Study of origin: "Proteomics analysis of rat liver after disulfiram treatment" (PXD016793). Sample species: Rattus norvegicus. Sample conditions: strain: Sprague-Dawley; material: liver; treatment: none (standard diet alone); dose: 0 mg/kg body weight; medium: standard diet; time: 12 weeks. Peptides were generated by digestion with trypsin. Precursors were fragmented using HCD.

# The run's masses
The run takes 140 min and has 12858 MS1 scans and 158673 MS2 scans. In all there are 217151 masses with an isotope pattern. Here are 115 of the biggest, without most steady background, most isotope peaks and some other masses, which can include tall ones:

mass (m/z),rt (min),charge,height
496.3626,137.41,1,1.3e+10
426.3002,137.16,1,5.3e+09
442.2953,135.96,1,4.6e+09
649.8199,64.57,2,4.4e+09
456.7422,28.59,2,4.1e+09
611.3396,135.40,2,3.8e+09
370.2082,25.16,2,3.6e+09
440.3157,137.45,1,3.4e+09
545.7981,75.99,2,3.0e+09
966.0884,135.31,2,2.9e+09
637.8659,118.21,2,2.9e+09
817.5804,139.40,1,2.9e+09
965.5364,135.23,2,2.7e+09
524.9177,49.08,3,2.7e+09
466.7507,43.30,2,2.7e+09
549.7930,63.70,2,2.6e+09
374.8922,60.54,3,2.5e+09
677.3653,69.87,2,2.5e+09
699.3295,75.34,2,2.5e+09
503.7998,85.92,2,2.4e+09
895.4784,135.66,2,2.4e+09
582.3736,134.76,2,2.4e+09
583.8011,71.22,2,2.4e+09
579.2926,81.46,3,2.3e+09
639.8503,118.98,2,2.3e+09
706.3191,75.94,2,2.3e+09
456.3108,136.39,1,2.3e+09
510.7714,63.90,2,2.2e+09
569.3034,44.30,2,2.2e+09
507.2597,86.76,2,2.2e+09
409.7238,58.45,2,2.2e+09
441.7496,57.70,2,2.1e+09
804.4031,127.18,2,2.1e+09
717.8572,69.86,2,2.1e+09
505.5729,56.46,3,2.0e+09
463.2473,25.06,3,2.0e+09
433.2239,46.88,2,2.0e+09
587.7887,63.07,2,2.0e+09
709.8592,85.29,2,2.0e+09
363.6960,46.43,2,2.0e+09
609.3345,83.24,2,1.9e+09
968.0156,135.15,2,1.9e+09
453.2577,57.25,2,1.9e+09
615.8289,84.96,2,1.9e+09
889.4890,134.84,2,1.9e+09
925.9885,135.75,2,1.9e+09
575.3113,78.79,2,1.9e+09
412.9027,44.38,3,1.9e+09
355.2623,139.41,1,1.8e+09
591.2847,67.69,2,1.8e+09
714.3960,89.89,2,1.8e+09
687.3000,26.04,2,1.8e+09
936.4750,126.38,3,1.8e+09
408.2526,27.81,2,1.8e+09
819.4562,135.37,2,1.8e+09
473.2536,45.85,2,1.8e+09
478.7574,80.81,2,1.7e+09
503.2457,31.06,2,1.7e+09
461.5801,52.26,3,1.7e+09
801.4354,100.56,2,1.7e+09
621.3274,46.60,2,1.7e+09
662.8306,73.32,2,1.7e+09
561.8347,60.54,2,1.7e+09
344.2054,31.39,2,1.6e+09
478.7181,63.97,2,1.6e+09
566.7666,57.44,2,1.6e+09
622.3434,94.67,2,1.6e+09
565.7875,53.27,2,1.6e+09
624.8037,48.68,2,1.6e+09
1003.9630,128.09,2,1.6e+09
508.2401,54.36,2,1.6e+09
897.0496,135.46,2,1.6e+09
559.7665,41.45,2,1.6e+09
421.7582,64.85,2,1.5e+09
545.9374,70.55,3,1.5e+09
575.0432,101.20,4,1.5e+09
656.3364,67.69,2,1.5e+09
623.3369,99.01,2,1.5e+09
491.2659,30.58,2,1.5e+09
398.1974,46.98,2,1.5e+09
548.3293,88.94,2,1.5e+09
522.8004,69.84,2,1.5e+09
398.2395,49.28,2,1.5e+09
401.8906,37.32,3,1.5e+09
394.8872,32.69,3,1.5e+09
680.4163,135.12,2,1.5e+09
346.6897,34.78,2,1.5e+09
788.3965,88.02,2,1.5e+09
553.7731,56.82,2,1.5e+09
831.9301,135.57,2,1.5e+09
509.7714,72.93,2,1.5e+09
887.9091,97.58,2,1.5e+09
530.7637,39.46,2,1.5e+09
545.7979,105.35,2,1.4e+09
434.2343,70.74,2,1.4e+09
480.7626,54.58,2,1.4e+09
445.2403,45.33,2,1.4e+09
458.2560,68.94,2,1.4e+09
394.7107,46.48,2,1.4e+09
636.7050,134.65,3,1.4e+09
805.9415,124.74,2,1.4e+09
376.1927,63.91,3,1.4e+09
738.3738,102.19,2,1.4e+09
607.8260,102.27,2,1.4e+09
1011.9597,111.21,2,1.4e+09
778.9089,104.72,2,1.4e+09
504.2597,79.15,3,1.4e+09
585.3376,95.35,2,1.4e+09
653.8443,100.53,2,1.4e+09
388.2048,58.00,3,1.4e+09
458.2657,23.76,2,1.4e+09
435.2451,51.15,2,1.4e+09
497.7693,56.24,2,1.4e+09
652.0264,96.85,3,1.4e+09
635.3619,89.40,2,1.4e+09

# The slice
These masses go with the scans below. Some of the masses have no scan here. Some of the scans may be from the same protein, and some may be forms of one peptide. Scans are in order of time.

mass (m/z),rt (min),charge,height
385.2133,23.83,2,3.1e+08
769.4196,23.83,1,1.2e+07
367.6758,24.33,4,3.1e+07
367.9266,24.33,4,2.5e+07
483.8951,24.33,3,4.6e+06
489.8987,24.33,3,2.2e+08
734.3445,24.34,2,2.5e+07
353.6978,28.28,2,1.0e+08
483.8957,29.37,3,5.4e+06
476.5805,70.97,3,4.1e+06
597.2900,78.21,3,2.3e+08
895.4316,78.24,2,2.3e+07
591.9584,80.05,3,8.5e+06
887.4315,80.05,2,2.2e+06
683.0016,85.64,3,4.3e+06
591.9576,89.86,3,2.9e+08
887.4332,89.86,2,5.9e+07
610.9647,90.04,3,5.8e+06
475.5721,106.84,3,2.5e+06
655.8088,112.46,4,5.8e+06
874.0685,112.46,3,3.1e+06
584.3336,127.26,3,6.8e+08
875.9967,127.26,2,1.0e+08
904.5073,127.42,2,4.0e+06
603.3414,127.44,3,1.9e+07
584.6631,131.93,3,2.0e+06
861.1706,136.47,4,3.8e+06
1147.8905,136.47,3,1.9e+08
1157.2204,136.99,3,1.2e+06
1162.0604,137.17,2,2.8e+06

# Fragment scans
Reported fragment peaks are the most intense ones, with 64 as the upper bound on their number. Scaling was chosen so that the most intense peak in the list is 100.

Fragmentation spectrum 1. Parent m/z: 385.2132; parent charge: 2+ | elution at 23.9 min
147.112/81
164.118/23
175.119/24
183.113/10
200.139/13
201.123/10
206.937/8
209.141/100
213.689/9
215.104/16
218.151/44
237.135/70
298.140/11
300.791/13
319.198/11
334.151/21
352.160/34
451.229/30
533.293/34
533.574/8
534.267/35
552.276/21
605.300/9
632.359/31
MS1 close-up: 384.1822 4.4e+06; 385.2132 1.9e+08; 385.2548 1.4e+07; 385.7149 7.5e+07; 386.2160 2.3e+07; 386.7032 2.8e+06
What it could be: {"HVDVTAK": "99%"}
Source protein: Cytochrome P450 2C11 (Cyp2c11, P08683)
Ion assignments:
y(1)+ +K	147.112
y(2)+ +A	218.151
y(3)+ +T	319.198
y(5)+ +DV	533.293
y(6)+ +V	632.359
b(2)+ +HV	237.135
b(3)+ +D	352.160
b(4)+ +V	451.229
b(5)+ +T	552.276
y(2)-H2O+	200.139
y(2)-NH3+	201.123
b(3)-H2O+	334.151
b(5)-H2O+	534.267
b(6)-H2O+	605.300
a(2)+	209.141
int(VD)	215.104

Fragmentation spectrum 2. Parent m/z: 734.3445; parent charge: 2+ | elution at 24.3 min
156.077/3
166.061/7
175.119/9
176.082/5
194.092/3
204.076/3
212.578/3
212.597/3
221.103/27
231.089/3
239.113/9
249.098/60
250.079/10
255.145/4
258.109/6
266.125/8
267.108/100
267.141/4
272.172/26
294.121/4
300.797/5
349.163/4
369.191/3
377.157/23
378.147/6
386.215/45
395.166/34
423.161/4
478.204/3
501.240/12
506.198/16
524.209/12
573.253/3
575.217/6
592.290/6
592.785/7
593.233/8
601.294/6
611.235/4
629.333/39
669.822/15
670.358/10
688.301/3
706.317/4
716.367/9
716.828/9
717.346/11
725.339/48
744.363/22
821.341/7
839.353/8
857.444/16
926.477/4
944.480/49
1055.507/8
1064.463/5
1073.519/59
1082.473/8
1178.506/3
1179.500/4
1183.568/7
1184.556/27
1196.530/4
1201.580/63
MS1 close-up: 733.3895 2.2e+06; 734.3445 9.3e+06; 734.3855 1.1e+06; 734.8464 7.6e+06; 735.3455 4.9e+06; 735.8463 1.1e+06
What it could be: {"EHQESLDKDNPR": "99%"}
Source protein: Cytochrome P450 2C11 (Cyp2c11, P08683)
Ion assignments:
y(1)+ +R	175.119
y(2)+ +P	272.172
y(3)+ +N	386.215
y(4)+ +D	501.240
y(5)+ +K	629.333
y(6)+ +D	744.363
y(7)+ +L	857.444
y(8)+ +S	944.480
y(9)+ +E	1073.519
y(10)+ +Q	1201.580
y(10)++	601.294
y(11)++ +H	669.822
b(2)+ +EH	267.108
b(3)+ +Q	395.166
b(4)+ +E	524.209
b(7)+ +SLD	839.353
b(9)+ +KD	1082.473
y(2)-NH3+	255.145
y(3)-NH3+	369.191
y(9)-H2O+	1055.507
y(10)-H2O+	1183.568
y(10)-NH3+	1184.556
y(10)-H2O++	592.290
y(10)-NH3++	592.785
b(2)-H2O+	249.098
b(3)-H2O+	377.157
b(4)-H2O+	506.198
b(5)-H2O+	593.233
b(6)-H2O+	706.317
b(7)-H2O+	821.341
b(9)-H2O+	1064.463
b(10)-H2O+	1178.506
b(10)-NH3+	1179.500
a(2)+	239.113
precursor-H2O++	725.339
int(QE)	258.109
int(HQ)	266.125

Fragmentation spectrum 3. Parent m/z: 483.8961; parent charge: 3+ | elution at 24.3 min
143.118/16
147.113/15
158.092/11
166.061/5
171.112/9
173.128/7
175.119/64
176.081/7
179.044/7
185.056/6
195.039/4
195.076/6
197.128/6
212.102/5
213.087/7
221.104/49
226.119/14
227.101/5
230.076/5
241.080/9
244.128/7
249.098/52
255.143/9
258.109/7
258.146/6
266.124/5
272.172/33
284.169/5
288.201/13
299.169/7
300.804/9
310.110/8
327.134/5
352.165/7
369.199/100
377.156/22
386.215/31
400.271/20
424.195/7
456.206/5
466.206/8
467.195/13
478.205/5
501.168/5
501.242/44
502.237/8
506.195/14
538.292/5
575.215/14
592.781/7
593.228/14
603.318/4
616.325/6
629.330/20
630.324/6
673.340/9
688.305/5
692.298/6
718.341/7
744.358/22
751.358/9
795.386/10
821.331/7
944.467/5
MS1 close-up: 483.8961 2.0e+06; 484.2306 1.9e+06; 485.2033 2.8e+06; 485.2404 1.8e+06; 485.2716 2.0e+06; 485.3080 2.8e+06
Against scan 2, this peptide measures about 18.01 Da lighter. Shared peaks include that scan's y(1)+, y(2)+, y(3)+, y(4)+, y(5)+, y(6)+ and y(8)+. Moved by the same mass: that scan's b(2)+ to 249.098, b(3)+ to 377.156, b(4)+ to 506.195, b(7)+ to 821.331.
What it could be: {"(-18.01)-EHQESLDKDNPR": "70%"}
Source protein: Cytochrome P450 2C11 (Cyp2c11, P08683), if the peptide is right
Ion assignments:
y(1)+ +R	175.119
y(2)+ +P	272.172
y(3)+ +N	386.215
y(4)+ +D	501.242
y(5)+ +K	629.330
y(6)+ +D	744.358
y(8)+ +SL	944.467
b(2)+ +(-18.01)-EH	249.098
b(3)+ +Q	377.156
b(4)+ +E	506.195
b(5)+ +S	593.228
b(7)+ +LD	821.331
y(1)-NH3+	158.092
y(2)-NH3+	255.143
y(10)-NH3++	592.781
b(5)-H2O+	575.215
b(6)-H2O+	688.305
a(2)+	221.104
a(4)+	478.205
int(NP)	212.102
int(DN)	230.076
int(DK)	244.128
int(QE)	258.109
int(HQ)	266.124

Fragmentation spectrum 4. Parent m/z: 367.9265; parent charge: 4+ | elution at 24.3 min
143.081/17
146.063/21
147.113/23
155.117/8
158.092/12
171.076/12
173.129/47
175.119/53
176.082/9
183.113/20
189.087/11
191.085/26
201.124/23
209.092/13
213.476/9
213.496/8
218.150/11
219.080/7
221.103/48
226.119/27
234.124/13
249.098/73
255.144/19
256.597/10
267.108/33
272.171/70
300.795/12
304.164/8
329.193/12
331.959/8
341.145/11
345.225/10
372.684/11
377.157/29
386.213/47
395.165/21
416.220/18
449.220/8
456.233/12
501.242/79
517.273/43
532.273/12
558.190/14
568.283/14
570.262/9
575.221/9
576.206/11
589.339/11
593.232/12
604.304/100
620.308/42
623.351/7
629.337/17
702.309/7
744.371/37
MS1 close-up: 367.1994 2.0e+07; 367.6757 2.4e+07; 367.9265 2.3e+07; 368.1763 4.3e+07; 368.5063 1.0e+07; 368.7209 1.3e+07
What it could be: {"EHQESLDKDNPR at M+1": "99%"}
Source protein: Cytochrome P450 2C11 (Cyp2c11, P08683)
Ion assignments:
y(1)+ +R	175.119
y(2)+ +P	272.171
y(3)+ +N	386.213
y(4)+ +D	501.242
y(5)+ +K	629.337
y(6)++ +D	372.684
b(2)+ +EH	267.108
b(3)+ +Q	395.165
y(1)-NH3+	158.092
y(2)-NH3+	255.144
b(2)-H2O+	249.098
b(3)-H2O+	377.157
b(5)-H2O+	593.232
int(SL-CO)	173.129
int(SL-H2O)	183.113
int(SL)	201.124

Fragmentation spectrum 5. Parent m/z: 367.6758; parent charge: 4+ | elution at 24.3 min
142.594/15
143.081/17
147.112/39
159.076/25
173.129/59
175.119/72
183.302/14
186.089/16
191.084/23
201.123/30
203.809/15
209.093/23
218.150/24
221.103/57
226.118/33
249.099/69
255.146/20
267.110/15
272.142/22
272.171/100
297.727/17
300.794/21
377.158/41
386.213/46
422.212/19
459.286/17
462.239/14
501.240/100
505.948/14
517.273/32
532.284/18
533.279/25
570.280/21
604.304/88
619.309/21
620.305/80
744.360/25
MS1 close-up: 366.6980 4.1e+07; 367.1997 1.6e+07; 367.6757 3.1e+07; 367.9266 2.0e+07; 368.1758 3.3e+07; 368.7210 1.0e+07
The same neutral mass as scan 2, in a different charge state and at about the same time. Recurring here: scan 2's b(2)+, y(1)+, y(2)+, y(3)+, y(4)+ and y(6)+.
What it could be: {"EHQESLDKDNPR": "99%"}
Source protein: Cytochrome P450 2C11 (Cyp2c11, P08683)
Ion assignments:
y(1)+ +R	175.119
y(2)+ +P	272.171
y(3)+ +N	386.213
y(4)+ +D	501.240
y(6)+ +DK	744.360
b(2)+ +EH	267.110
y(2)-NH3+	255.146
b(2)-H2O+	249.099
b(3)-H2O+	377.158

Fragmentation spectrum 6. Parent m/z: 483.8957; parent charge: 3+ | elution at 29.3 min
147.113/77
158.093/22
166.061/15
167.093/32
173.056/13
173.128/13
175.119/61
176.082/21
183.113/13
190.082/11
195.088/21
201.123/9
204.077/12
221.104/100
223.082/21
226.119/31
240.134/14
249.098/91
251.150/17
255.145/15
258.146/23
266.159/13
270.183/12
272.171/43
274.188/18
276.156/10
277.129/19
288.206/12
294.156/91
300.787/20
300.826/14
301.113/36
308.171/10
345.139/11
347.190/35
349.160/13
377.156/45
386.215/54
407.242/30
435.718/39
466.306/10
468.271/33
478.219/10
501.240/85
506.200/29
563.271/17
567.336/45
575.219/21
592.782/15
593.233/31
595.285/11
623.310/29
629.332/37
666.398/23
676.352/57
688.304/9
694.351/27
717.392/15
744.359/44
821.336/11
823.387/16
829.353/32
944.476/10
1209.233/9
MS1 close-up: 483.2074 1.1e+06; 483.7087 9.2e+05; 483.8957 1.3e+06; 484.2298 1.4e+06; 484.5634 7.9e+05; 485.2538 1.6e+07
Relative to scan 5, this peptide measures about 18.01 Da lighter. Recurring here: that scan's y(1)+, y(2)+, y(3)+, y(4)+ and y(6)+. Moved by the same mass: that scan's b(2)+ to 249.098.
What it could be: {"(-18.01)-EHQESLDKDNPR": "70%"}
Source protein: Cytochrome P450 2C11 (Cyp2c11, P08683), if the peptide is right
Ion assignments:
y(1)+ +R	175.119
y(2)+ +P	272.171
y(3)+ +N	386.215
y(4)+ +D	501.240
y(5)+ +K	629.332
y(6)+ +D	744.359
y(8)+ +SL	944.476
b(2)+ +(-18.01)-EH	249.098
b(3)+ +Q	377.156
b(4)+ +E	506.200
b(5)+ +S	593.233
b(7)+ +LD	821.336
y(1)-NH3+	158.093
y(2)-NH3+	255.145
y(10)-NH3++	592.782
b(5)-H2O+	575.219
b(6)-H2O+	688.304
a(2)+	221.104
a(3)+	349.160
precursor-NH3+++	478.219
int(SL-CO)	173.128
int(SL-H2O)	183.113
int(SL)	201.123
int(QES)	345.139

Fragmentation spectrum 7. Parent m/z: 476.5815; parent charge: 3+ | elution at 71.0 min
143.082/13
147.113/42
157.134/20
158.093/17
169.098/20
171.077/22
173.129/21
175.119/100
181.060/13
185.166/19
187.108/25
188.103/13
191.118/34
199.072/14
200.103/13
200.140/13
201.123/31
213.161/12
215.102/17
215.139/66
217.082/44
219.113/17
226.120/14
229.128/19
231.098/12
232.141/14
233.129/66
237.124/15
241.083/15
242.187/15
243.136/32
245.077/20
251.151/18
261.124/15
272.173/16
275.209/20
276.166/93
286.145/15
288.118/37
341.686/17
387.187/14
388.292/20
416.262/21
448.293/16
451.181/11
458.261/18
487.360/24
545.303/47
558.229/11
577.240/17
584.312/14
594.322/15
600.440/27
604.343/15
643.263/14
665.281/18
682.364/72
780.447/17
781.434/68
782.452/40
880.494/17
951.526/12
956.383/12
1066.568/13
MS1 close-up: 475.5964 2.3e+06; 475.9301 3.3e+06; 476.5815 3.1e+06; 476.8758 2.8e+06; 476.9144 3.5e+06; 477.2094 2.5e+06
What it could be: {"PYTDAVVHEIQR": "99%"}
Source protein: Cytochrome P450 2C11 (Cyp2c11, P08683)
Ion assignments:
y(1)+ +R	175.119
y(3)+ +IQ	416.262
y(4)+ +E	545.303
y(5)+ +H	682.364
y(5)++	341.686
y(6)+ +V	781.434
y(7)+ +V	880.494
y(8)+ +A	951.526
y(9)+ +D	1066.568
y(10)++ +T	584.312
b(2)+ +PY	261.124
y(1)-NH3+	158.093
a(2)+	233.129
int(TDA)	288.118
int(TDAV)	387.187
int(YTDA)	451.181

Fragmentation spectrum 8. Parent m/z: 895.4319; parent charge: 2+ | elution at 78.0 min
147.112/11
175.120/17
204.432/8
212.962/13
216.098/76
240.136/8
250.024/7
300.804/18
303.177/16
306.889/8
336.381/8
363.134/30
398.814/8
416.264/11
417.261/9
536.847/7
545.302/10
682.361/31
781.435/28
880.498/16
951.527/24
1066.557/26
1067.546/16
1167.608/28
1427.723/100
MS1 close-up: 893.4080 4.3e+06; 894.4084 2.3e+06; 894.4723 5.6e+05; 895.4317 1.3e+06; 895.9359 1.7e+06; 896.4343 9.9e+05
Relative to scan 7, this peptide measures about 362.13 Da heavier. The peaks in common include that scan's y(1)+, y(3)+, y(4)+, y(5)+, y(6)+, y(7)+, y(8)+ and y(9)+.
What it could be: {"SQM(+15.99)PYTDAVVHEIQR": "99%"}
Source protein: Cytochrome P450 2C11 (Cyp2c11, P08683)
Ion assignments:
y(1)+ +R	175.120
y(2)+ +Q	303.177
y(3)+ +I	416.264
y(4)+ +E	545.302
y(5)+ +H	682.361
y(6)+ +V	781.435
y(7)+ +V	880.498
y(8)+ +A	951.527
y(9)+ +D	1066.557
y(10)+ +T	1167.608
y(12)+ +PY	1427.723
b(2)+ +SQ	216.098
b(3)+ +M(+15.99)	363.134

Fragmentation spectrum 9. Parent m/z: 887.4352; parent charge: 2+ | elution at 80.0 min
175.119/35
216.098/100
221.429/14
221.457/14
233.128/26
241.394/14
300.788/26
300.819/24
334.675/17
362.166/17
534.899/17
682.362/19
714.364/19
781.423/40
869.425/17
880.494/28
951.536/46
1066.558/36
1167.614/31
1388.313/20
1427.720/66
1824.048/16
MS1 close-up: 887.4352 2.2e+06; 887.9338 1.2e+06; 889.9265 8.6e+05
Relative to scan 8, the neutral mass is about 15.99 Da lighter. The peaks in common include scan 8's y(1)+, y(5)+, y(6)+, y(7)+, y(8)+, y(9)+, y(10)+ and y(12)+.
What it could be: {"SQMPYTDAVVHEIQR": "99%"}
Source protein: Cytochrome P450 2C11 (Cyp2c11, P08683)
Ion assignments:
y(1)+ +R	175.119
y(5)+	682.362
y(6)+ +V	781.423
y(7)+ +V	880.494
y(8)+ +A	951.536
y(9)+ +D	1066.558
y(10)+ +T	1167.614
y(12)+ +PY	1427.720
y(12)++	714.364
b(2)+ +SQ	216.098

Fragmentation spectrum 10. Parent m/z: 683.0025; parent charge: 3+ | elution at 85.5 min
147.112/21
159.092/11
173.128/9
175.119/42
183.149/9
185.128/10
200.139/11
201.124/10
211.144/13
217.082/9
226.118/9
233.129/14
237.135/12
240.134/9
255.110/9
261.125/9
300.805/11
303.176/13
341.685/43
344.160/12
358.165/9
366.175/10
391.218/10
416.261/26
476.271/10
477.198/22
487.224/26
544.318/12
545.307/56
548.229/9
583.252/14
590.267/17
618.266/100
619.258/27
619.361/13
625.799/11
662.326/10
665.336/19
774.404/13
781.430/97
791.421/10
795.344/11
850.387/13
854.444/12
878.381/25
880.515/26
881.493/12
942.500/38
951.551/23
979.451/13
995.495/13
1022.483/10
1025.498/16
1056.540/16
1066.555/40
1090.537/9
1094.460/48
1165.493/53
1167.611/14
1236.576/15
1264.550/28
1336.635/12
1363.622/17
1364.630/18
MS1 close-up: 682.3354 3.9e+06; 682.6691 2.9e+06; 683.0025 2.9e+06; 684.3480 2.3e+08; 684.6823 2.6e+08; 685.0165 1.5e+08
What it could be: {"DRSQMPYTDAVVHEIQR at M+2": "99%"}
Source protein: Cytochrome P450 2C11 (Cyp2c11, P08683)
Ion assignments:
y(1)+ +R	175.119
y(2)+ +Q	303.176
y(3)+ +I	416.261
y(4)+ +E	545.307
y(5)++ +H	341.685
y(6)+ +V	781.430
y(6)++	391.218
y(8)++ +AV	476.271
y(9)+ +D	1066.555
y(10)+ +T	1167.611
b(4)+	487.224
b(5)+ +M	618.266
b(6)++ +P	358.165
b(7)+ +Y	878.381
b(9)+ +TD	1094.460
b(10)+ +A	1165.493
b(10)++	583.252
b(11)+ +V	1264.550
b(12)+ +V	1363.622
y(5)-NH3+	665.336
b(2)-NH3+	255.110
a(5)+	590.267
a(7)+	850.387
int(TD)	217.082
int(PY-CO)	233.129
int(VH)	237.135
int(PY)	261.125
int(VHE)	366.175
int(PYTD)	477.198
b(12)+ isotope	1364.630

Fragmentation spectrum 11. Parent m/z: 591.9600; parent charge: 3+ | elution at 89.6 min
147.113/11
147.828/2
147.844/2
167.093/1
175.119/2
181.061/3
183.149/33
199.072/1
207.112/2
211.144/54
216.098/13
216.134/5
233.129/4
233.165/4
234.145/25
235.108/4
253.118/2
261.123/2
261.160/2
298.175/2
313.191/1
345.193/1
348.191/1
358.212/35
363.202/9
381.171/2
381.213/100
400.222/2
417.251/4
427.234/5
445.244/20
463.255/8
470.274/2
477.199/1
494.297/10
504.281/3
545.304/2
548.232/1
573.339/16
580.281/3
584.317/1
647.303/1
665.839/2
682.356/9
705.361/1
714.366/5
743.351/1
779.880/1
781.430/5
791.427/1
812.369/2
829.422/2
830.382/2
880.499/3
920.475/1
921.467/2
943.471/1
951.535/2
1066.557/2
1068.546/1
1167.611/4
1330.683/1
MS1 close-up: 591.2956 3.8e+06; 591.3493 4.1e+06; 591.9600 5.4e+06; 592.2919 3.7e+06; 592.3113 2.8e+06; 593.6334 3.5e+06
The same neutral mass as scan 9, at another charge, but 10 min later. Shared peaks include scan 9's y(1)+, y(5)+, y(6)+, y(7)+, y(8)+, y(9)+, y(10)+ and y(12)++.
What it could be: {"SQMPYTDAVVHEIQR": "90%"}
Source protein: Cytochrome P450 2C11 (Cyp2c11, P08683)
Ion assignments:
y(1)+ +R	175.119
y(4)+ +EIQ	545.304
y(5)+ +H	682.356
y(6)+ +V	781.430
y(7)+ +V	880.499
y(8)+ +A	951.535
y(9)+ +D	1066.557
y(10)+ +T	1167.611
y(11)+ +Y	1330.683
y(11)++	665.839
y(12)++ +P	714.366
y(13)++ +M	779.880
b(2)+ +SQ	216.098
y(12)-H2O++	705.361
b(2)-NH3+	199.072

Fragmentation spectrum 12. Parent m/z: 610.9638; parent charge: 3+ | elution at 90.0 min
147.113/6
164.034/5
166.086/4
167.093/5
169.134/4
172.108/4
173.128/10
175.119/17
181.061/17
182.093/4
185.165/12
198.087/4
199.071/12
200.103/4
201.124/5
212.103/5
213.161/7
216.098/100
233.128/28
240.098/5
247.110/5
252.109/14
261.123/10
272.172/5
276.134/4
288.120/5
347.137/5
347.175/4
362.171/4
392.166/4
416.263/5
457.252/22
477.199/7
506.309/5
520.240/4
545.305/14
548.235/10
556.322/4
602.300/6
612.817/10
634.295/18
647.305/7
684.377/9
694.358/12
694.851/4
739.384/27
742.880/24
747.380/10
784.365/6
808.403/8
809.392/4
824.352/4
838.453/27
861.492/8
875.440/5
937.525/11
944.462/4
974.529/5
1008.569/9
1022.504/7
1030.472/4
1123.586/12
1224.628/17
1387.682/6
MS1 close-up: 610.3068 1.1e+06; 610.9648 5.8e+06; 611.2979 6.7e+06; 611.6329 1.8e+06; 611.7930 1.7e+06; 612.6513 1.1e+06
Compared with scan 11, the neutral mass is about 57.01 Da heavier. Shared peaks include scan 11's b(2)+, y(1)+ and y(4)+. Shifted by that mass: scan 11's y(5)+ to 739.384, y(6)+ to 838.453, y(7)+ to 937.525, y(8)+ to 1008.569, y(9)+ to 1123.586.
What it could be: {"SQMPYTDAVVH(+57.02)EIQR": "90%"}
Source protein: Cytochrome P450 2C11 (Cyp2c11, P08683)
Ion assignments:
y(1)+ +R	175.119
y(3)+ +IQ	416.263
y(4)+ +E	545.305
y(5)+ +H(+57.02)	739.384
y(6)+ +V	838.453
y(7)+ +V	937.525
y(8)+ +A	1008.569
y(9)+ +D	1123.586
y(10)+ +T	1224.628
y(10)++	612.817
y(11)+ +Y	1387.682
y(11)++	694.358
y(12)++ +P	742.880
y(13)++ +M	808.403
b(2)+ +SQ	216.098
b(3)+ +M	347.137
b(2)-H2O+	198.087
b(2)-NH3+	199.071
int(PY-CO)	233.128
int(PY)	261.123
int(TDA)	288.120
int(PYT)	362.171
int(MPY)	392.166
int(PYTD)	477.199
int(PYTDA)	548.235
int(PYTDAV)	647.305

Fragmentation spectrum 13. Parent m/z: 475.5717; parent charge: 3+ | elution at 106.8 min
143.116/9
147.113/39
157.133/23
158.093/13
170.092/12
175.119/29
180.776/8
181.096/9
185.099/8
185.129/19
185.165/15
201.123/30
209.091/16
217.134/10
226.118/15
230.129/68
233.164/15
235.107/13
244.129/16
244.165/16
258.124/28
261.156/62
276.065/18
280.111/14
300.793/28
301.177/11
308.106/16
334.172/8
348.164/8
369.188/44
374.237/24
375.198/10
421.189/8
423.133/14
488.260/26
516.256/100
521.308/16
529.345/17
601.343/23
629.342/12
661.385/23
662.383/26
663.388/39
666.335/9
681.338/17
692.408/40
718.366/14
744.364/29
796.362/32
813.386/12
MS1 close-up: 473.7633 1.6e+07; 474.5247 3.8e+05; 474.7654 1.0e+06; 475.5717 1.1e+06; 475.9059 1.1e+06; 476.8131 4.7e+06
What it could be: {"PRDFIDC(+57.02)FLNK": "99%"}
Source protein: Cytochrome P450 2C11 (Cyp2c11, P08683)
Ion assignments:
y(1)+ +K	147.113
y(2)+ +N	261.156
y(3)+ +L	374.237
y(4)+ +F	521.308
y(5)+ +C(+57.02)	681.338
y(6)+ +D	796.362
b(3)+ +PRD	369.188
b(3)++	185.099
b(4)+ +F	516.256
b(5)+ +I	629.342
b(6)+ +D	744.364
y(2)-NH3+	244.129
a(4)+	488.260
a(5)+	601.343
int(C(+57.02)FL)	421.189
int(DC(+57.02)F)	423.133

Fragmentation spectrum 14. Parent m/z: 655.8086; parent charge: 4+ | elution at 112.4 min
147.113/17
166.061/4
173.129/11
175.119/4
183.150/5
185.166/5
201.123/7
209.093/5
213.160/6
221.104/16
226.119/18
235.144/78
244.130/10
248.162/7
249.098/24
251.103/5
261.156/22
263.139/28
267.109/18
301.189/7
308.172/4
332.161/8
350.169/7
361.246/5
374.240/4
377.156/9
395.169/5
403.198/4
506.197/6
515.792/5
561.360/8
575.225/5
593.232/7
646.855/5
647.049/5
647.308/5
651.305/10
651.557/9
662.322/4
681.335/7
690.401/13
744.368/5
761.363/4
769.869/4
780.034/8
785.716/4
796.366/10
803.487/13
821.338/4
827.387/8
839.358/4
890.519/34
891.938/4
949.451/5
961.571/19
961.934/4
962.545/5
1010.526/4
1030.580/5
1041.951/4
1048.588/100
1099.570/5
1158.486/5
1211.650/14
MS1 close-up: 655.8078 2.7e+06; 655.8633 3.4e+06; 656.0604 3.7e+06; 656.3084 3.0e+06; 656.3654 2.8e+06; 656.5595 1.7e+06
Relative to scan 2, the neutral mass is about 1152.53 Da heavier. Recurring here: scan 2's b(2)+, b(3)+ and b(7)+.
What it could be: {"EHQESLDKDNPRDFIDC(+57.02)FLNK": "99%"}
Source protein: Cytochrome P450 2C11 (Cyp2c11, P08683)
Ion assignments:
y(1)+ +K	147.113
y(2)+ +N	261.156
y(3)+ +L	374.240
y(5)+ +C(+57.02)F	681.335
y(6)+ +D	796.366
y(12)++	769.869
y(13)++ +D	827.387
b(2)+ +EH	267.109
b(3)+ +Q	395.169
b(7)+	839.358
y(2)-NH3+	244.130
y(12)-NH3++	761.363
b(2)-H2O+	249.098
b(3)-H2O+	377.156
b(4)-H2O+	506.197
b(5)-H2O+	593.232
b(7)-H2O+	821.338
b(16)-NH3++	961.934
b(17)-NH3++	1041.951
precursor-H2O++++	651.305
precursor-NH3++++	651.557
int(PRDFID)	744.368
Probable second peptide in the scan: VYSASLESLLTK [z=2] - y(2)+ 248.162, b(2)+ 263.139, b(3)+ 350.169, y(3)+ 361.246, y(5)+ 561.360, y(6)+ 690.401, y(7)+ 803.487, y(8)+ 890.519, y(10)+ 1048.588, y(11)+ 1211.650

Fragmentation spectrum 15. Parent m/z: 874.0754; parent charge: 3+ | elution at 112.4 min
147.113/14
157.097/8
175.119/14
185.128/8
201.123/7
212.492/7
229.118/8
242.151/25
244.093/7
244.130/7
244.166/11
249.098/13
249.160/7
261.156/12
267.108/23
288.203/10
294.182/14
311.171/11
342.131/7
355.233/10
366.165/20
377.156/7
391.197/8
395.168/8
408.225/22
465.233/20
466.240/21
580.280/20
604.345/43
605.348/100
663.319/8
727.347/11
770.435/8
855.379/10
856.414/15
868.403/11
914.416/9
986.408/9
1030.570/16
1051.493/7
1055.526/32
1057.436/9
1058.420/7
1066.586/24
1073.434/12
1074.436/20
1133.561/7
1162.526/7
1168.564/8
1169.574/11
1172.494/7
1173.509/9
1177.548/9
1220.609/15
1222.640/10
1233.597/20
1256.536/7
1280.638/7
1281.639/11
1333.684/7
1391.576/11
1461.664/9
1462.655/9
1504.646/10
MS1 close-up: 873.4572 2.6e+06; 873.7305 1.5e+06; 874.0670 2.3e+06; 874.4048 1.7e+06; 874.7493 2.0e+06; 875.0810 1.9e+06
Same neutral mass as scan 14, in a different charge state and at about the same time. Shared peaks include that scan's b(2)+, b(3)+, y(1)+ and y(2)+.
What it could be: {"EHQESLDKDNPRDFIDC(+57.02)FLNK": "60%"}
Source protein: Cytochrome P450 2C11 (Cyp2c11, P08683), if the peptide is right
Ion assignments:
y(1)+ +K	147.113
y(2)+ +N	261.156
y(19)++	1177.548
b(2)+ +EH	267.108
b(3)+ +Q	395.168
y(2)-NH3+	244.130
y(19)-H2O++	1168.564
b(2)-H2O+	249.098
b(3)-H2O+	377.156
precursor-NH3+++	868.403

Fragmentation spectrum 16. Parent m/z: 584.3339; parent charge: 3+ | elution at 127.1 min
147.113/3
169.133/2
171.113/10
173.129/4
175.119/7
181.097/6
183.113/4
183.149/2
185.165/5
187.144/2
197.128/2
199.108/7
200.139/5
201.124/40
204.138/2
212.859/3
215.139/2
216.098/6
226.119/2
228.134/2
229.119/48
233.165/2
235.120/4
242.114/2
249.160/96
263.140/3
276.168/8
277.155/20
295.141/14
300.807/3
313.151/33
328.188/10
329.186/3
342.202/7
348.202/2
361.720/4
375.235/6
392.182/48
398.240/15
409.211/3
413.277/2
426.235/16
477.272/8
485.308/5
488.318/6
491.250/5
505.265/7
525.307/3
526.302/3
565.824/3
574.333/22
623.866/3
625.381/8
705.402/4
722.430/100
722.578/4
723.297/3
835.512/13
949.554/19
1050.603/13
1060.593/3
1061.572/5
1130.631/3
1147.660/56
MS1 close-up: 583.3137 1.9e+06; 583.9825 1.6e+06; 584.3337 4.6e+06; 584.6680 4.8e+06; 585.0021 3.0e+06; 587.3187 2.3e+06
What it could be: {"YIDLVPTNLPHLVTR": "99%"}
Source protein: Cytochrome P450 2C11 (Cyp2c11, P08683)
Ion assignments:
y(1)+ +R	175.119
y(2)+ +T	276.168
y(3)+ +V	375.235
y(4)+ +L	488.318
y(5)+ +H	625.381
y(6)+ +P	722.430
y(6)++	361.720
y(7)+ +L	835.512
y(8)+ +N	949.554
y(9)+ +T	1050.603
y(10)+ +P	1147.660
y(10)++	574.333
y(11)++ +V	623.866
b(2)+ +YI	277.155
b(3)+ +D	392.182
b(4)+ +L	505.265
y(6)-NH3+	705.402
y(10)-NH3+	1130.631
y(10)-NH3++	565.824
a(2)+	249.160
a(4)+	477.272
int(VP-CO)	169.133
int(PT-CO)	171.113
int(VT-CO)	173.129
int(PT-H2O)	181.097
int(VT-H2O)	183.113
int(VP)	197.128
int(PT)	199.108
int(NL-CO)	200.139
int(VT)	201.124
int(TN)	216.098
int(NL)	228.134
int(ID)	229.119
int(PH)	235.120
int(PTN-H2O)	295.141
int(PTN)	313.151
int(DLV)	328.188
int(IDL)	342.202
int(LPH)	348.202
int(PTNL)	426.235

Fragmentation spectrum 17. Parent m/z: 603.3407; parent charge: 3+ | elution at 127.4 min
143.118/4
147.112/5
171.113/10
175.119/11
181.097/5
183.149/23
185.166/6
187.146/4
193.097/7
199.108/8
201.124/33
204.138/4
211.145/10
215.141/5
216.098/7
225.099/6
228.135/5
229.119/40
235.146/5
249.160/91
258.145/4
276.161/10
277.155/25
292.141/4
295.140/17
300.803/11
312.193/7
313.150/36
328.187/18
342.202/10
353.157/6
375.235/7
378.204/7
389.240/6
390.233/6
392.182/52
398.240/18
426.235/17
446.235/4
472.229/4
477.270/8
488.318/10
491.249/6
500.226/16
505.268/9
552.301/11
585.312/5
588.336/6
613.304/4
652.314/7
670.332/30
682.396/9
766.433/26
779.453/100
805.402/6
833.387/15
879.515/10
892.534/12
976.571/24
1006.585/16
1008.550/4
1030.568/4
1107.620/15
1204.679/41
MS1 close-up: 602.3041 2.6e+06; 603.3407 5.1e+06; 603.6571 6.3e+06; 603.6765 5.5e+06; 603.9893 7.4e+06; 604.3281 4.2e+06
Relative to scan 16, this peptide measures about 57.02 Da heavier. Shared peaks include scan 16's b(2)+, b(3)+, b(4)+, y(1)+, y(3)+ and y(4)+. Shifted by that mass, divided by the ion's charge: scan 16's y(5)+ to 682.396, y(6)+ to 779.453, y(6)++ to 390.233, y(7)+ to 892.534, y(8)+ to 1006.585.
What it could be: {"YIDLVPTNLPH(+57.02)LVTR": "90%"}
Source protein: Cytochrome P450 2C11 (Cyp2c11, P08683)
Ion assignments:
y(1)+ +R	175.119
y(3)+ +VT	375.235
y(4)+ +L	488.318
y(5)+ +H(+57.02)	682.396
y(6)+ +P	779.453
y(6)++	390.233
y(7)+ +L	892.534
y(8)+ +N	1006.585
y(9)+ +T	1107.620
y(10)+ +P	1204.679
y(13)++ +DLV	766.433
b(2)+ +YI	277.155
b(3)+ +D	392.182
b(4)+ +L	505.268
a(2)+	249.160
a(4)+	477.270
int(PT-CO)	171.113
int(PT-H2O)	181.097
int(LP-CO)	183.149
int(PT)	199.108
int(VT)	201.124
int(LP)	211.145
int(TN)	216.098
int(NL)	228.135
int(ID)	229.119
int(PH(+57.02))	292.141
int(PTN-H2O)	295.140
int(PTN)	313.150
int(DLV)	328.187
int(IDL)	342.202
int(PTNL)	426.235

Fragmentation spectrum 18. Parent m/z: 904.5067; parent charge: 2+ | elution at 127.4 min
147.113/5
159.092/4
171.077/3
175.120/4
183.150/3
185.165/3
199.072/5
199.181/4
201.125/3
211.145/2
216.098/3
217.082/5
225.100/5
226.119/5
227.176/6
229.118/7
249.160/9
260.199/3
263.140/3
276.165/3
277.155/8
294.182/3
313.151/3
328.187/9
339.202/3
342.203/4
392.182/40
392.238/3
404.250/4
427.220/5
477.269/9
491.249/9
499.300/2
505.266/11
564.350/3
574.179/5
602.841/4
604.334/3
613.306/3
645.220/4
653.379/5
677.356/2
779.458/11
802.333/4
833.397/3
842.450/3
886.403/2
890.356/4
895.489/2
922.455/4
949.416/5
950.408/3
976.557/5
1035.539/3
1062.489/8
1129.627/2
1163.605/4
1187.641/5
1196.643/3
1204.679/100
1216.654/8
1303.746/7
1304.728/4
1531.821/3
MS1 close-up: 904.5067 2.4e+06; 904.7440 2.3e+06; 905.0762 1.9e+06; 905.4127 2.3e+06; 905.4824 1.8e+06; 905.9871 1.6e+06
The same neutral mass as scan 17, at another charge and at about the same time. Shared peaks include scan 17's b(2)+, b(3)+, b(4)+, y(1)+, y(6)+ and y(10)+.
What it could be: {"YIDLVPTNLPH(+57.02)LVTR": "70%"}
Source protein: Cytochrome P450 2C11 (Cyp2c11, P08683), if the peptide is right
Ion assignments:
y(1)+ +R	175.120
y(2)+ +T	276.165
y(6)+	779.458
y(10)+	1204.679
y(10)++	602.841
y(11)+ +V	1303.746
b(2)+ +YI	277.155
b(3)+ +D	392.182
b(4)+ +L	505.266
b(5)+ +V	604.334
y(10)-NH3+	1187.641
a(2)+	249.160
a(4)+	477.269
int(LP-CO)	183.150
int(VT)	201.125
int(LP)	211.145
int(TN)	216.098
int(ID)	229.118
int(PTN)	313.151
int(DLV)	328.187
int(IDL)	342.203

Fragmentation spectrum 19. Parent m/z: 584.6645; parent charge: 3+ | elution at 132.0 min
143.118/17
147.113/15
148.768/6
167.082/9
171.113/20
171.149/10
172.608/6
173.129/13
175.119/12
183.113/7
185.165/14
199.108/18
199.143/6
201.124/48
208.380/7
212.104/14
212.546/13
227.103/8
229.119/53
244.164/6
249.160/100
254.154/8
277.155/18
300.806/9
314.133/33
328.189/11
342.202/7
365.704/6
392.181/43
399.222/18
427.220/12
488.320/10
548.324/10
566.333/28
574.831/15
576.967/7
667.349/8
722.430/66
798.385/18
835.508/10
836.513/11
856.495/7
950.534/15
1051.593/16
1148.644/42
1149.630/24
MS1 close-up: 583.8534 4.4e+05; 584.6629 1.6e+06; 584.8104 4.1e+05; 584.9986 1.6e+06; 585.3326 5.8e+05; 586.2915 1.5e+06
Relative to scan 16, this peptide measures about 0.99 Da heavier. The peaks in common include that scan's b(2)+, b(3)+, y(1)+, y(4)+, y(6)+ and y(7)+. Shifted by that mass, divided by the ion's charge: scan 16's y(8)+ to 950.534, y(9)+ to 1051.593, y(10)+ to 1148.644, y(10)++ to 574.831.
What it could be: {"YIDLVPTN(+0.98)LPHLVTR": "98%"}
Source protein: Cytochrome P450 2C11 (Cyp2c11, P08683)
Ion assignments:
y(1)+ +R	175.119
y(4)+ +LVT	488.320
y(6)+ +PH	722.430
y(7)+ +L	835.508
y(8)+ +N(+0.98)	950.534
y(9)+ +T	1051.593
y(10)+ +P	1148.644
y(10)++	574.831
b(2)+ +YI	277.155
b(3)+ +D	392.181
a(2)+	249.160
int(PT-CO)	171.113
int(VT-CO)	173.129
int(VT-H2O)	183.113
int(PT)	199.108
int(VT)	201.124
int(ID)	229.119
int(PTN(+0.98))	314.133
int(DLV)	328.189
int(IDL)	342.202
int(PTN(+0.98)L)	427.220
y(7)+ isotope	836.513

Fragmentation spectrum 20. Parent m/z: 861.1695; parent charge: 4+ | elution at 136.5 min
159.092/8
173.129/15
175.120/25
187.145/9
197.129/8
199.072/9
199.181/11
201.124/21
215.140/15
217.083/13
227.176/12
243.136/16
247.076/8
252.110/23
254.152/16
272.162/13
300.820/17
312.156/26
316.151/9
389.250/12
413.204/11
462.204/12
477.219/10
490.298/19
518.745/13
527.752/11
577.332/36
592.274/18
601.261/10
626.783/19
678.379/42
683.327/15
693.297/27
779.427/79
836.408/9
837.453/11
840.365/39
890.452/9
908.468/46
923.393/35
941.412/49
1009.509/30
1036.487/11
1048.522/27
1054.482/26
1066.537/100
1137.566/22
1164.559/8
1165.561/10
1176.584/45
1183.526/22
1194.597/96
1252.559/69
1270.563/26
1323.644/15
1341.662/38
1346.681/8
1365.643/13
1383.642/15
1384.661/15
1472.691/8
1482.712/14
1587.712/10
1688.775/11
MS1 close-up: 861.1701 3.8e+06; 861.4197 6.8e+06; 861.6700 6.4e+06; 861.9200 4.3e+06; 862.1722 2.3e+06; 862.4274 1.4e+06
What it could be: {"HNPQSEFTLESLVATVTDMFGAGTETTSTTLR": "99%"}
Source protein: Cytochrome P450 2C11 (Cyp2c11, P08683)
Ion assignments:
y(1)+ +R	175.120
y(3)+ +TL	389.250
y(4)+ +T	490.298
y(5)+ +S	577.332
y(6)+ +T	678.379
y(7)+ +T	779.427
y(8)+ +E	908.468
y(9)+ +T	1009.509
y(10)+ +G	1066.537
y(11)+ +A	1137.566
y(12)+ +G	1194.597
y(13)+ +F	1341.662
y(14)+ +M	1472.691
y(15)+ +D	1587.712
y(16)+ +T	1688.775
b(2)+ +HN	252.110
b(4)+ +PQ	477.219
b(6)+ +SE	693.297
b(7)+ +F	840.365
b(8)+ +T	941.412
b(9)+ +L	1054.482
b(9)++	527.752
b(10)+ +E	1183.526
b(10)++	592.274
b(11)+ +S	1270.563
b(12)+ +L	1383.642
b(13)+ +V	1482.712
y(8)-H2O+	890.452
y(10)-H2O+	1048.522
y(12)-H2O+	1176.584
y(13)-H2O+	1323.644
b(8)-H2O+	923.393
b(8)-H2O++	462.204
b(9)-H2O+	1036.487
b(9)-H2O++	518.745
b(11)-H2O+	1252.559
b(11)-H2O++	626.783
b(12)-H2O+	1365.643
b(12)-H2O++	683.327
int(SL-CO)	173.129
int(TL-CO)	187.145
int(TL-H2O)	197.129
int(SE-H2O)	199.072
int(SL)	201.124
int(TL)	215.140
int(SE)	217.083
int(LE)	243.136
int(DM)	247.076
int(VAT-H2O)	254.152
int(VAT)	272.162
int(VTD)	316.151

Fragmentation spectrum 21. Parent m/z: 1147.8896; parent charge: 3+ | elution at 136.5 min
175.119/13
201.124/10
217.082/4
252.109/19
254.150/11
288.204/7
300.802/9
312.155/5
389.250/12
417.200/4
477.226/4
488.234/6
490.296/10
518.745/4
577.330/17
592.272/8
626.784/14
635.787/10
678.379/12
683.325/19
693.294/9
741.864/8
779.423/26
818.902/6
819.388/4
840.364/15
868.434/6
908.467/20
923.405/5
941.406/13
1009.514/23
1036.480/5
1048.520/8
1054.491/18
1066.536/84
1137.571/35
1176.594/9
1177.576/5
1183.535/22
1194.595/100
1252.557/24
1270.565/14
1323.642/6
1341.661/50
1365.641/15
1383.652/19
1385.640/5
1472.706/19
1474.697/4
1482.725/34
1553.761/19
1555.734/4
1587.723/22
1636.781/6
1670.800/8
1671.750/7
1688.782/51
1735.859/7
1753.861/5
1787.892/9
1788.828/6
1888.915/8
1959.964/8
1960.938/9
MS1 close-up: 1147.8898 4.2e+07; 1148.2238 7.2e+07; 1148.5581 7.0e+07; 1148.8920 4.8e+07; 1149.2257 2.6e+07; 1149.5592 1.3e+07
Same neutral mass as scan 20, at another charge and at about the same time. Shared peaks include that scan's y(9)+, y(10)+, y(11)+, y(12)+, y(13)+, y(14)+, y(15)+ and y(16)+.
What it could be: {"HNPQSEFTLESLVATVTDMFGAGTETTSTTLR": "99%"}
Source protein: Cytochrome P450 2C11 (Cyp2c11, P08683)
Ion assignments:
y(1)+ +R	175.119
y(2)+ +L	288.204
y(3)+ +T	389.250
y(4)+ +T	490.296
y(5)+ +S	577.330
y(6)+ +T	678.379
y(7)+ +T	779.423
y(8)+ +E	908.467
y(9)+ +T	1009.514
y(10)+ +G	1066.536
y(11)+ +A	1137.571
y(12)+ +G	1194.595
y(13)+ +F	1341.661
y(14)+ +M	1472.706
y(15)+ +D	1587.723
y(16)+ +T	1688.782
y(18)+ +TV	1888.915
b(2)+ +HN	252.109
b(4)+ +PQ	477.226
b(6)+ +SE	693.294
b(7)+ +F	840.364
b(8)+ +T	941.406
b(9)+ +L	1054.491
b(10)+ +E	1183.535
b(10)++	592.272
b(11)+ +S	1270.565
b(11)++	635.787
b(12)+ +L	1383.652
b(13)+ +V	1482.725
b(13)++	741.864
b(14)+ +A	1553.761
b(16)+ +TV	1753.861
y(10)-H2O+	1048.520
y(12)-H2O+	1176.594
y(12)-NH3+	1177.576
y(13)-H2O+	1323.642
y(16)-NH3+	1671.750
y(28)-NH3++	1474.697
b(8)-H2O+	923.405
b(9)-H2O+	1036.480
b(9)-H2O++	518.745
b(11)-H2O+	1252.557
b(11)-H2O++	626.784
b(12)-H2O+	1365.641
b(12)-H2O++	683.325
b(15)-H2O+	1636.781
b(15)-H2O++	818.902
b(15)-NH3++	819.388
b(16)-H2O+	1735.859
b(16)-H2O++	868.434
int(SL)	201.124
int(SE)	217.082
int(TVTD)	417.200

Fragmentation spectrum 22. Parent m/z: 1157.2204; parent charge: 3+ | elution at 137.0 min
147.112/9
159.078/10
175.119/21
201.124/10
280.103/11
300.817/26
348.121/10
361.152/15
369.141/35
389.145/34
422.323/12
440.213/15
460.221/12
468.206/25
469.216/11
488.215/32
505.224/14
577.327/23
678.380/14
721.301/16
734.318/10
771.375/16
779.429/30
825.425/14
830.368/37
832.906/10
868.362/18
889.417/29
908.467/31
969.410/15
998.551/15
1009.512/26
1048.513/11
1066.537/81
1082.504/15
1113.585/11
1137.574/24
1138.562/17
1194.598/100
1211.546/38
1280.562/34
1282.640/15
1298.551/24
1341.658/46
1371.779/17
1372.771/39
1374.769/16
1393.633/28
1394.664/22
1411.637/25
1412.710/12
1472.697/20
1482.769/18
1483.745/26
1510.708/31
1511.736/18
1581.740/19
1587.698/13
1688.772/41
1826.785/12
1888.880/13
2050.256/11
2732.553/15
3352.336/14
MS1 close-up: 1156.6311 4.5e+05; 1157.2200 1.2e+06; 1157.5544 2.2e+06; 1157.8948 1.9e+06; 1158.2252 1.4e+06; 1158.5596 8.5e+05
Against scan 20, the neutral mass is about 27.99 Da heavier. The peaks in common include scan 20's y(8)+, y(9)+, y(10)+, y(11)+, y(12)+, y(13)+, y(14)+ and y(16)+. Moved by the same mass: that scan's b(2)+ to 280.103, b(6)+ to 721.301, b(7)+ to 868.362, b(8)+ to 969.410, b(11)+ to 1298.551.
What it could be: {"(+27.99)-HNPQSEFTLESLVATVTDMFGAGTETTSTTLR": "55%", "HNPQS(+27.99)EFTLESLVATVTDMFGAGTETTSTTLR": "5%"}
Source protein: Cytochrome P450 2C11 (Cyp2c11, P08683), if the peptide is right
Ion assignments (top candidate):
y(1)+ +R	175.119
y(5)+	577.327
y(6)+ +T	678.380
y(7)+ +T	779.429
y(8)+ +E	908.467
y(9)+ +T	1009.512
y(10)+ +G	1066.537
y(11)+ +A	1137.574
y(12)+ +G	1194.598
y(13)+ +F	1341.658
y(14)+ +M	1472.697
y(16)+ +TD	1688.772
y(18)+ +TV	1888.880
b(2)+ +(+27.99)-HN	280.103
b(4)+ +PQ	505.224
b(6)+ +SE	721.301
b(6)++	361.152
b(7)+ +F	868.362
b(8)+ +T	969.410
b(9)+ +L	1082.504
b(10)+ +E	1211.546
b(11)+ +S	1298.551
b(12)+ +L	1411.637
b(13)+ +V	1510.708
b(14)+ +A	1581.740
y(10)-H2O+	1048.513
b(11)-H2O+	1280.562
b(12)-H2O+	1393.633
b(15)-H2O++	832.906
int(GT)	159.078
int(SL)	201.124
int(TDM)	348.121

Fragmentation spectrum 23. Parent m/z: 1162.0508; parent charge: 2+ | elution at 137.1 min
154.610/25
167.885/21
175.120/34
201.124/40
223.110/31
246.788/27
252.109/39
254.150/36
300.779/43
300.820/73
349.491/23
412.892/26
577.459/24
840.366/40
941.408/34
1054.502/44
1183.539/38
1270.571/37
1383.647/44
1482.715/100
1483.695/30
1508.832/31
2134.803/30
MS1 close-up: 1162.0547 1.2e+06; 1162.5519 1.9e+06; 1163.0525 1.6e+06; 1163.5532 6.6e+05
Relative to scan 21, the neutral mass is about 1118.56 Da lighter. Recurring here: that scan's b(2)+, b(7)+, b(8)+, b(9)+, b(10)+, b(11)+, b(12)+ and b(13)+.
What it could be: {"HNPQSEFTLESLVATVTDMFG": "90%"}
Source protein: Cytochrome P450 2C11 (Cyp2c11, P08683)
Ion assignments:
y(2)+ +FG	223.110
b(2)+ +HN	252.109
b(7)+	840.366
b(8)+ +T	941.408
b(9)+ +L	1054.502
b(10)+ +E	1183.539
b(11)+ +S	1270.571
b(12)+ +L	1383.647
b(13)+ +V	1482.715
int(SL)	201.124

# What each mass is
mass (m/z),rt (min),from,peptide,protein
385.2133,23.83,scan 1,HVDVTAK,Cyp2c11
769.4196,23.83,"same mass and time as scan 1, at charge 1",HVDVTAK,Cyp2c11
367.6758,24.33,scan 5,EHQESLDKDNPR,Cyp2c11
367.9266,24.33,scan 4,EHQESLDKDNPR at M+1,Cyp2c11
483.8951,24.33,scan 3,(-18.01)-EHQESLDKDNPR (uncertain),"Cyp2c11, if the peptide is right"
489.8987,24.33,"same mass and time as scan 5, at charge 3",EHQESLDKDNPR,Cyp2c11
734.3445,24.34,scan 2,EHQESLDKDNPR,Cyp2c11
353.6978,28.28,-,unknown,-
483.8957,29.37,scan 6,(-18.01)-EHQESLDKDNPR (uncertain),"Cyp2c11, if the peptide is right"
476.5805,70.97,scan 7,PYTDAVVHEIQR,Cyp2c11
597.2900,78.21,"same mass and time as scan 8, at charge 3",SQM(+15.99)PYTDAVVHEIQR,Cyp2c11
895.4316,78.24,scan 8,SQM(+15.99)PYTDAVVHEIQR,Cyp2c11
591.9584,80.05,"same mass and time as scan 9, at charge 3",SQMPYTDAVVHEIQR,Cyp2c11
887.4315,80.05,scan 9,SQMPYTDAVVHEIQR,Cyp2c11
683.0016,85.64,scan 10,DRSQMPYTDAVVHEIQR at M+2,Cyp2c11
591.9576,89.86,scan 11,SQMPYTDAVVHEIQR,Cyp2c11
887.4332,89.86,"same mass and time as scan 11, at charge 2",SQMPYTDAVVHEIQR,Cyp2c11
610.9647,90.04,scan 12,SQMPYTDAVVH(+57.02)EIQR,Cyp2c11
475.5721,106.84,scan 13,PRDFIDC(+57.02)FLNK,Cyp2c11
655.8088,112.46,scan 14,EHQESLDKDNPRDFIDC(+57.02)FLNK,Cyp2c11
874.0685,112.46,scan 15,EHQESLDKDNPRDFIDC(+57.02)FLNK (uncertain),"Cyp2c11, if the peptide is right"
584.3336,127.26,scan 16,YIDLVPTNLPHLVTR,Cyp2c11
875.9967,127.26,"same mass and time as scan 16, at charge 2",YIDLVPTNLPHLVTR,Cyp2c11
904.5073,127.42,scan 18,YIDLVPTNLPH(+57.02)LVTR (uncertain),"Cyp2c11, if the peptide is right"
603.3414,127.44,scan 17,YIDLVPTNLPH(+57.02)LVTR,Cyp2c11
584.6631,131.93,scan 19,YIDLVPTN(+0.98)LPHLVTR,Cyp2c11
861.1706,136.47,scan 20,HNPQSEFTLESLVATVTDMFGAGTETTSTTLR,Cyp2c11
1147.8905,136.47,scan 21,HNPQSEFTLESLVATVTDMFGAGTETTSTTLR,Cyp2c11
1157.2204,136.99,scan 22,(+27.99)-HNPQSEFTLESLVATVTDMFGAGTETTSTTLR (uncertain),"Cyp2c11, if the peptide is right"
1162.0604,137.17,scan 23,HNPQSEFTLESLVATVTDMFG,Cyp2c11

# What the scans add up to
- Scans 1, 2, 4, 5, 7, 8, 9, 10, 11, 12, 13, 14, 16, 17, 19, 20, 21 and 23: 10 peptides of Cytochrome P450 2C11 (Cyp2c11, P08683). These scans cover residues 250-270, 276-307, 316-322 and 341-372 of its 500 residues. Scans 3, 6, 15, 18 and 22 may belong here too.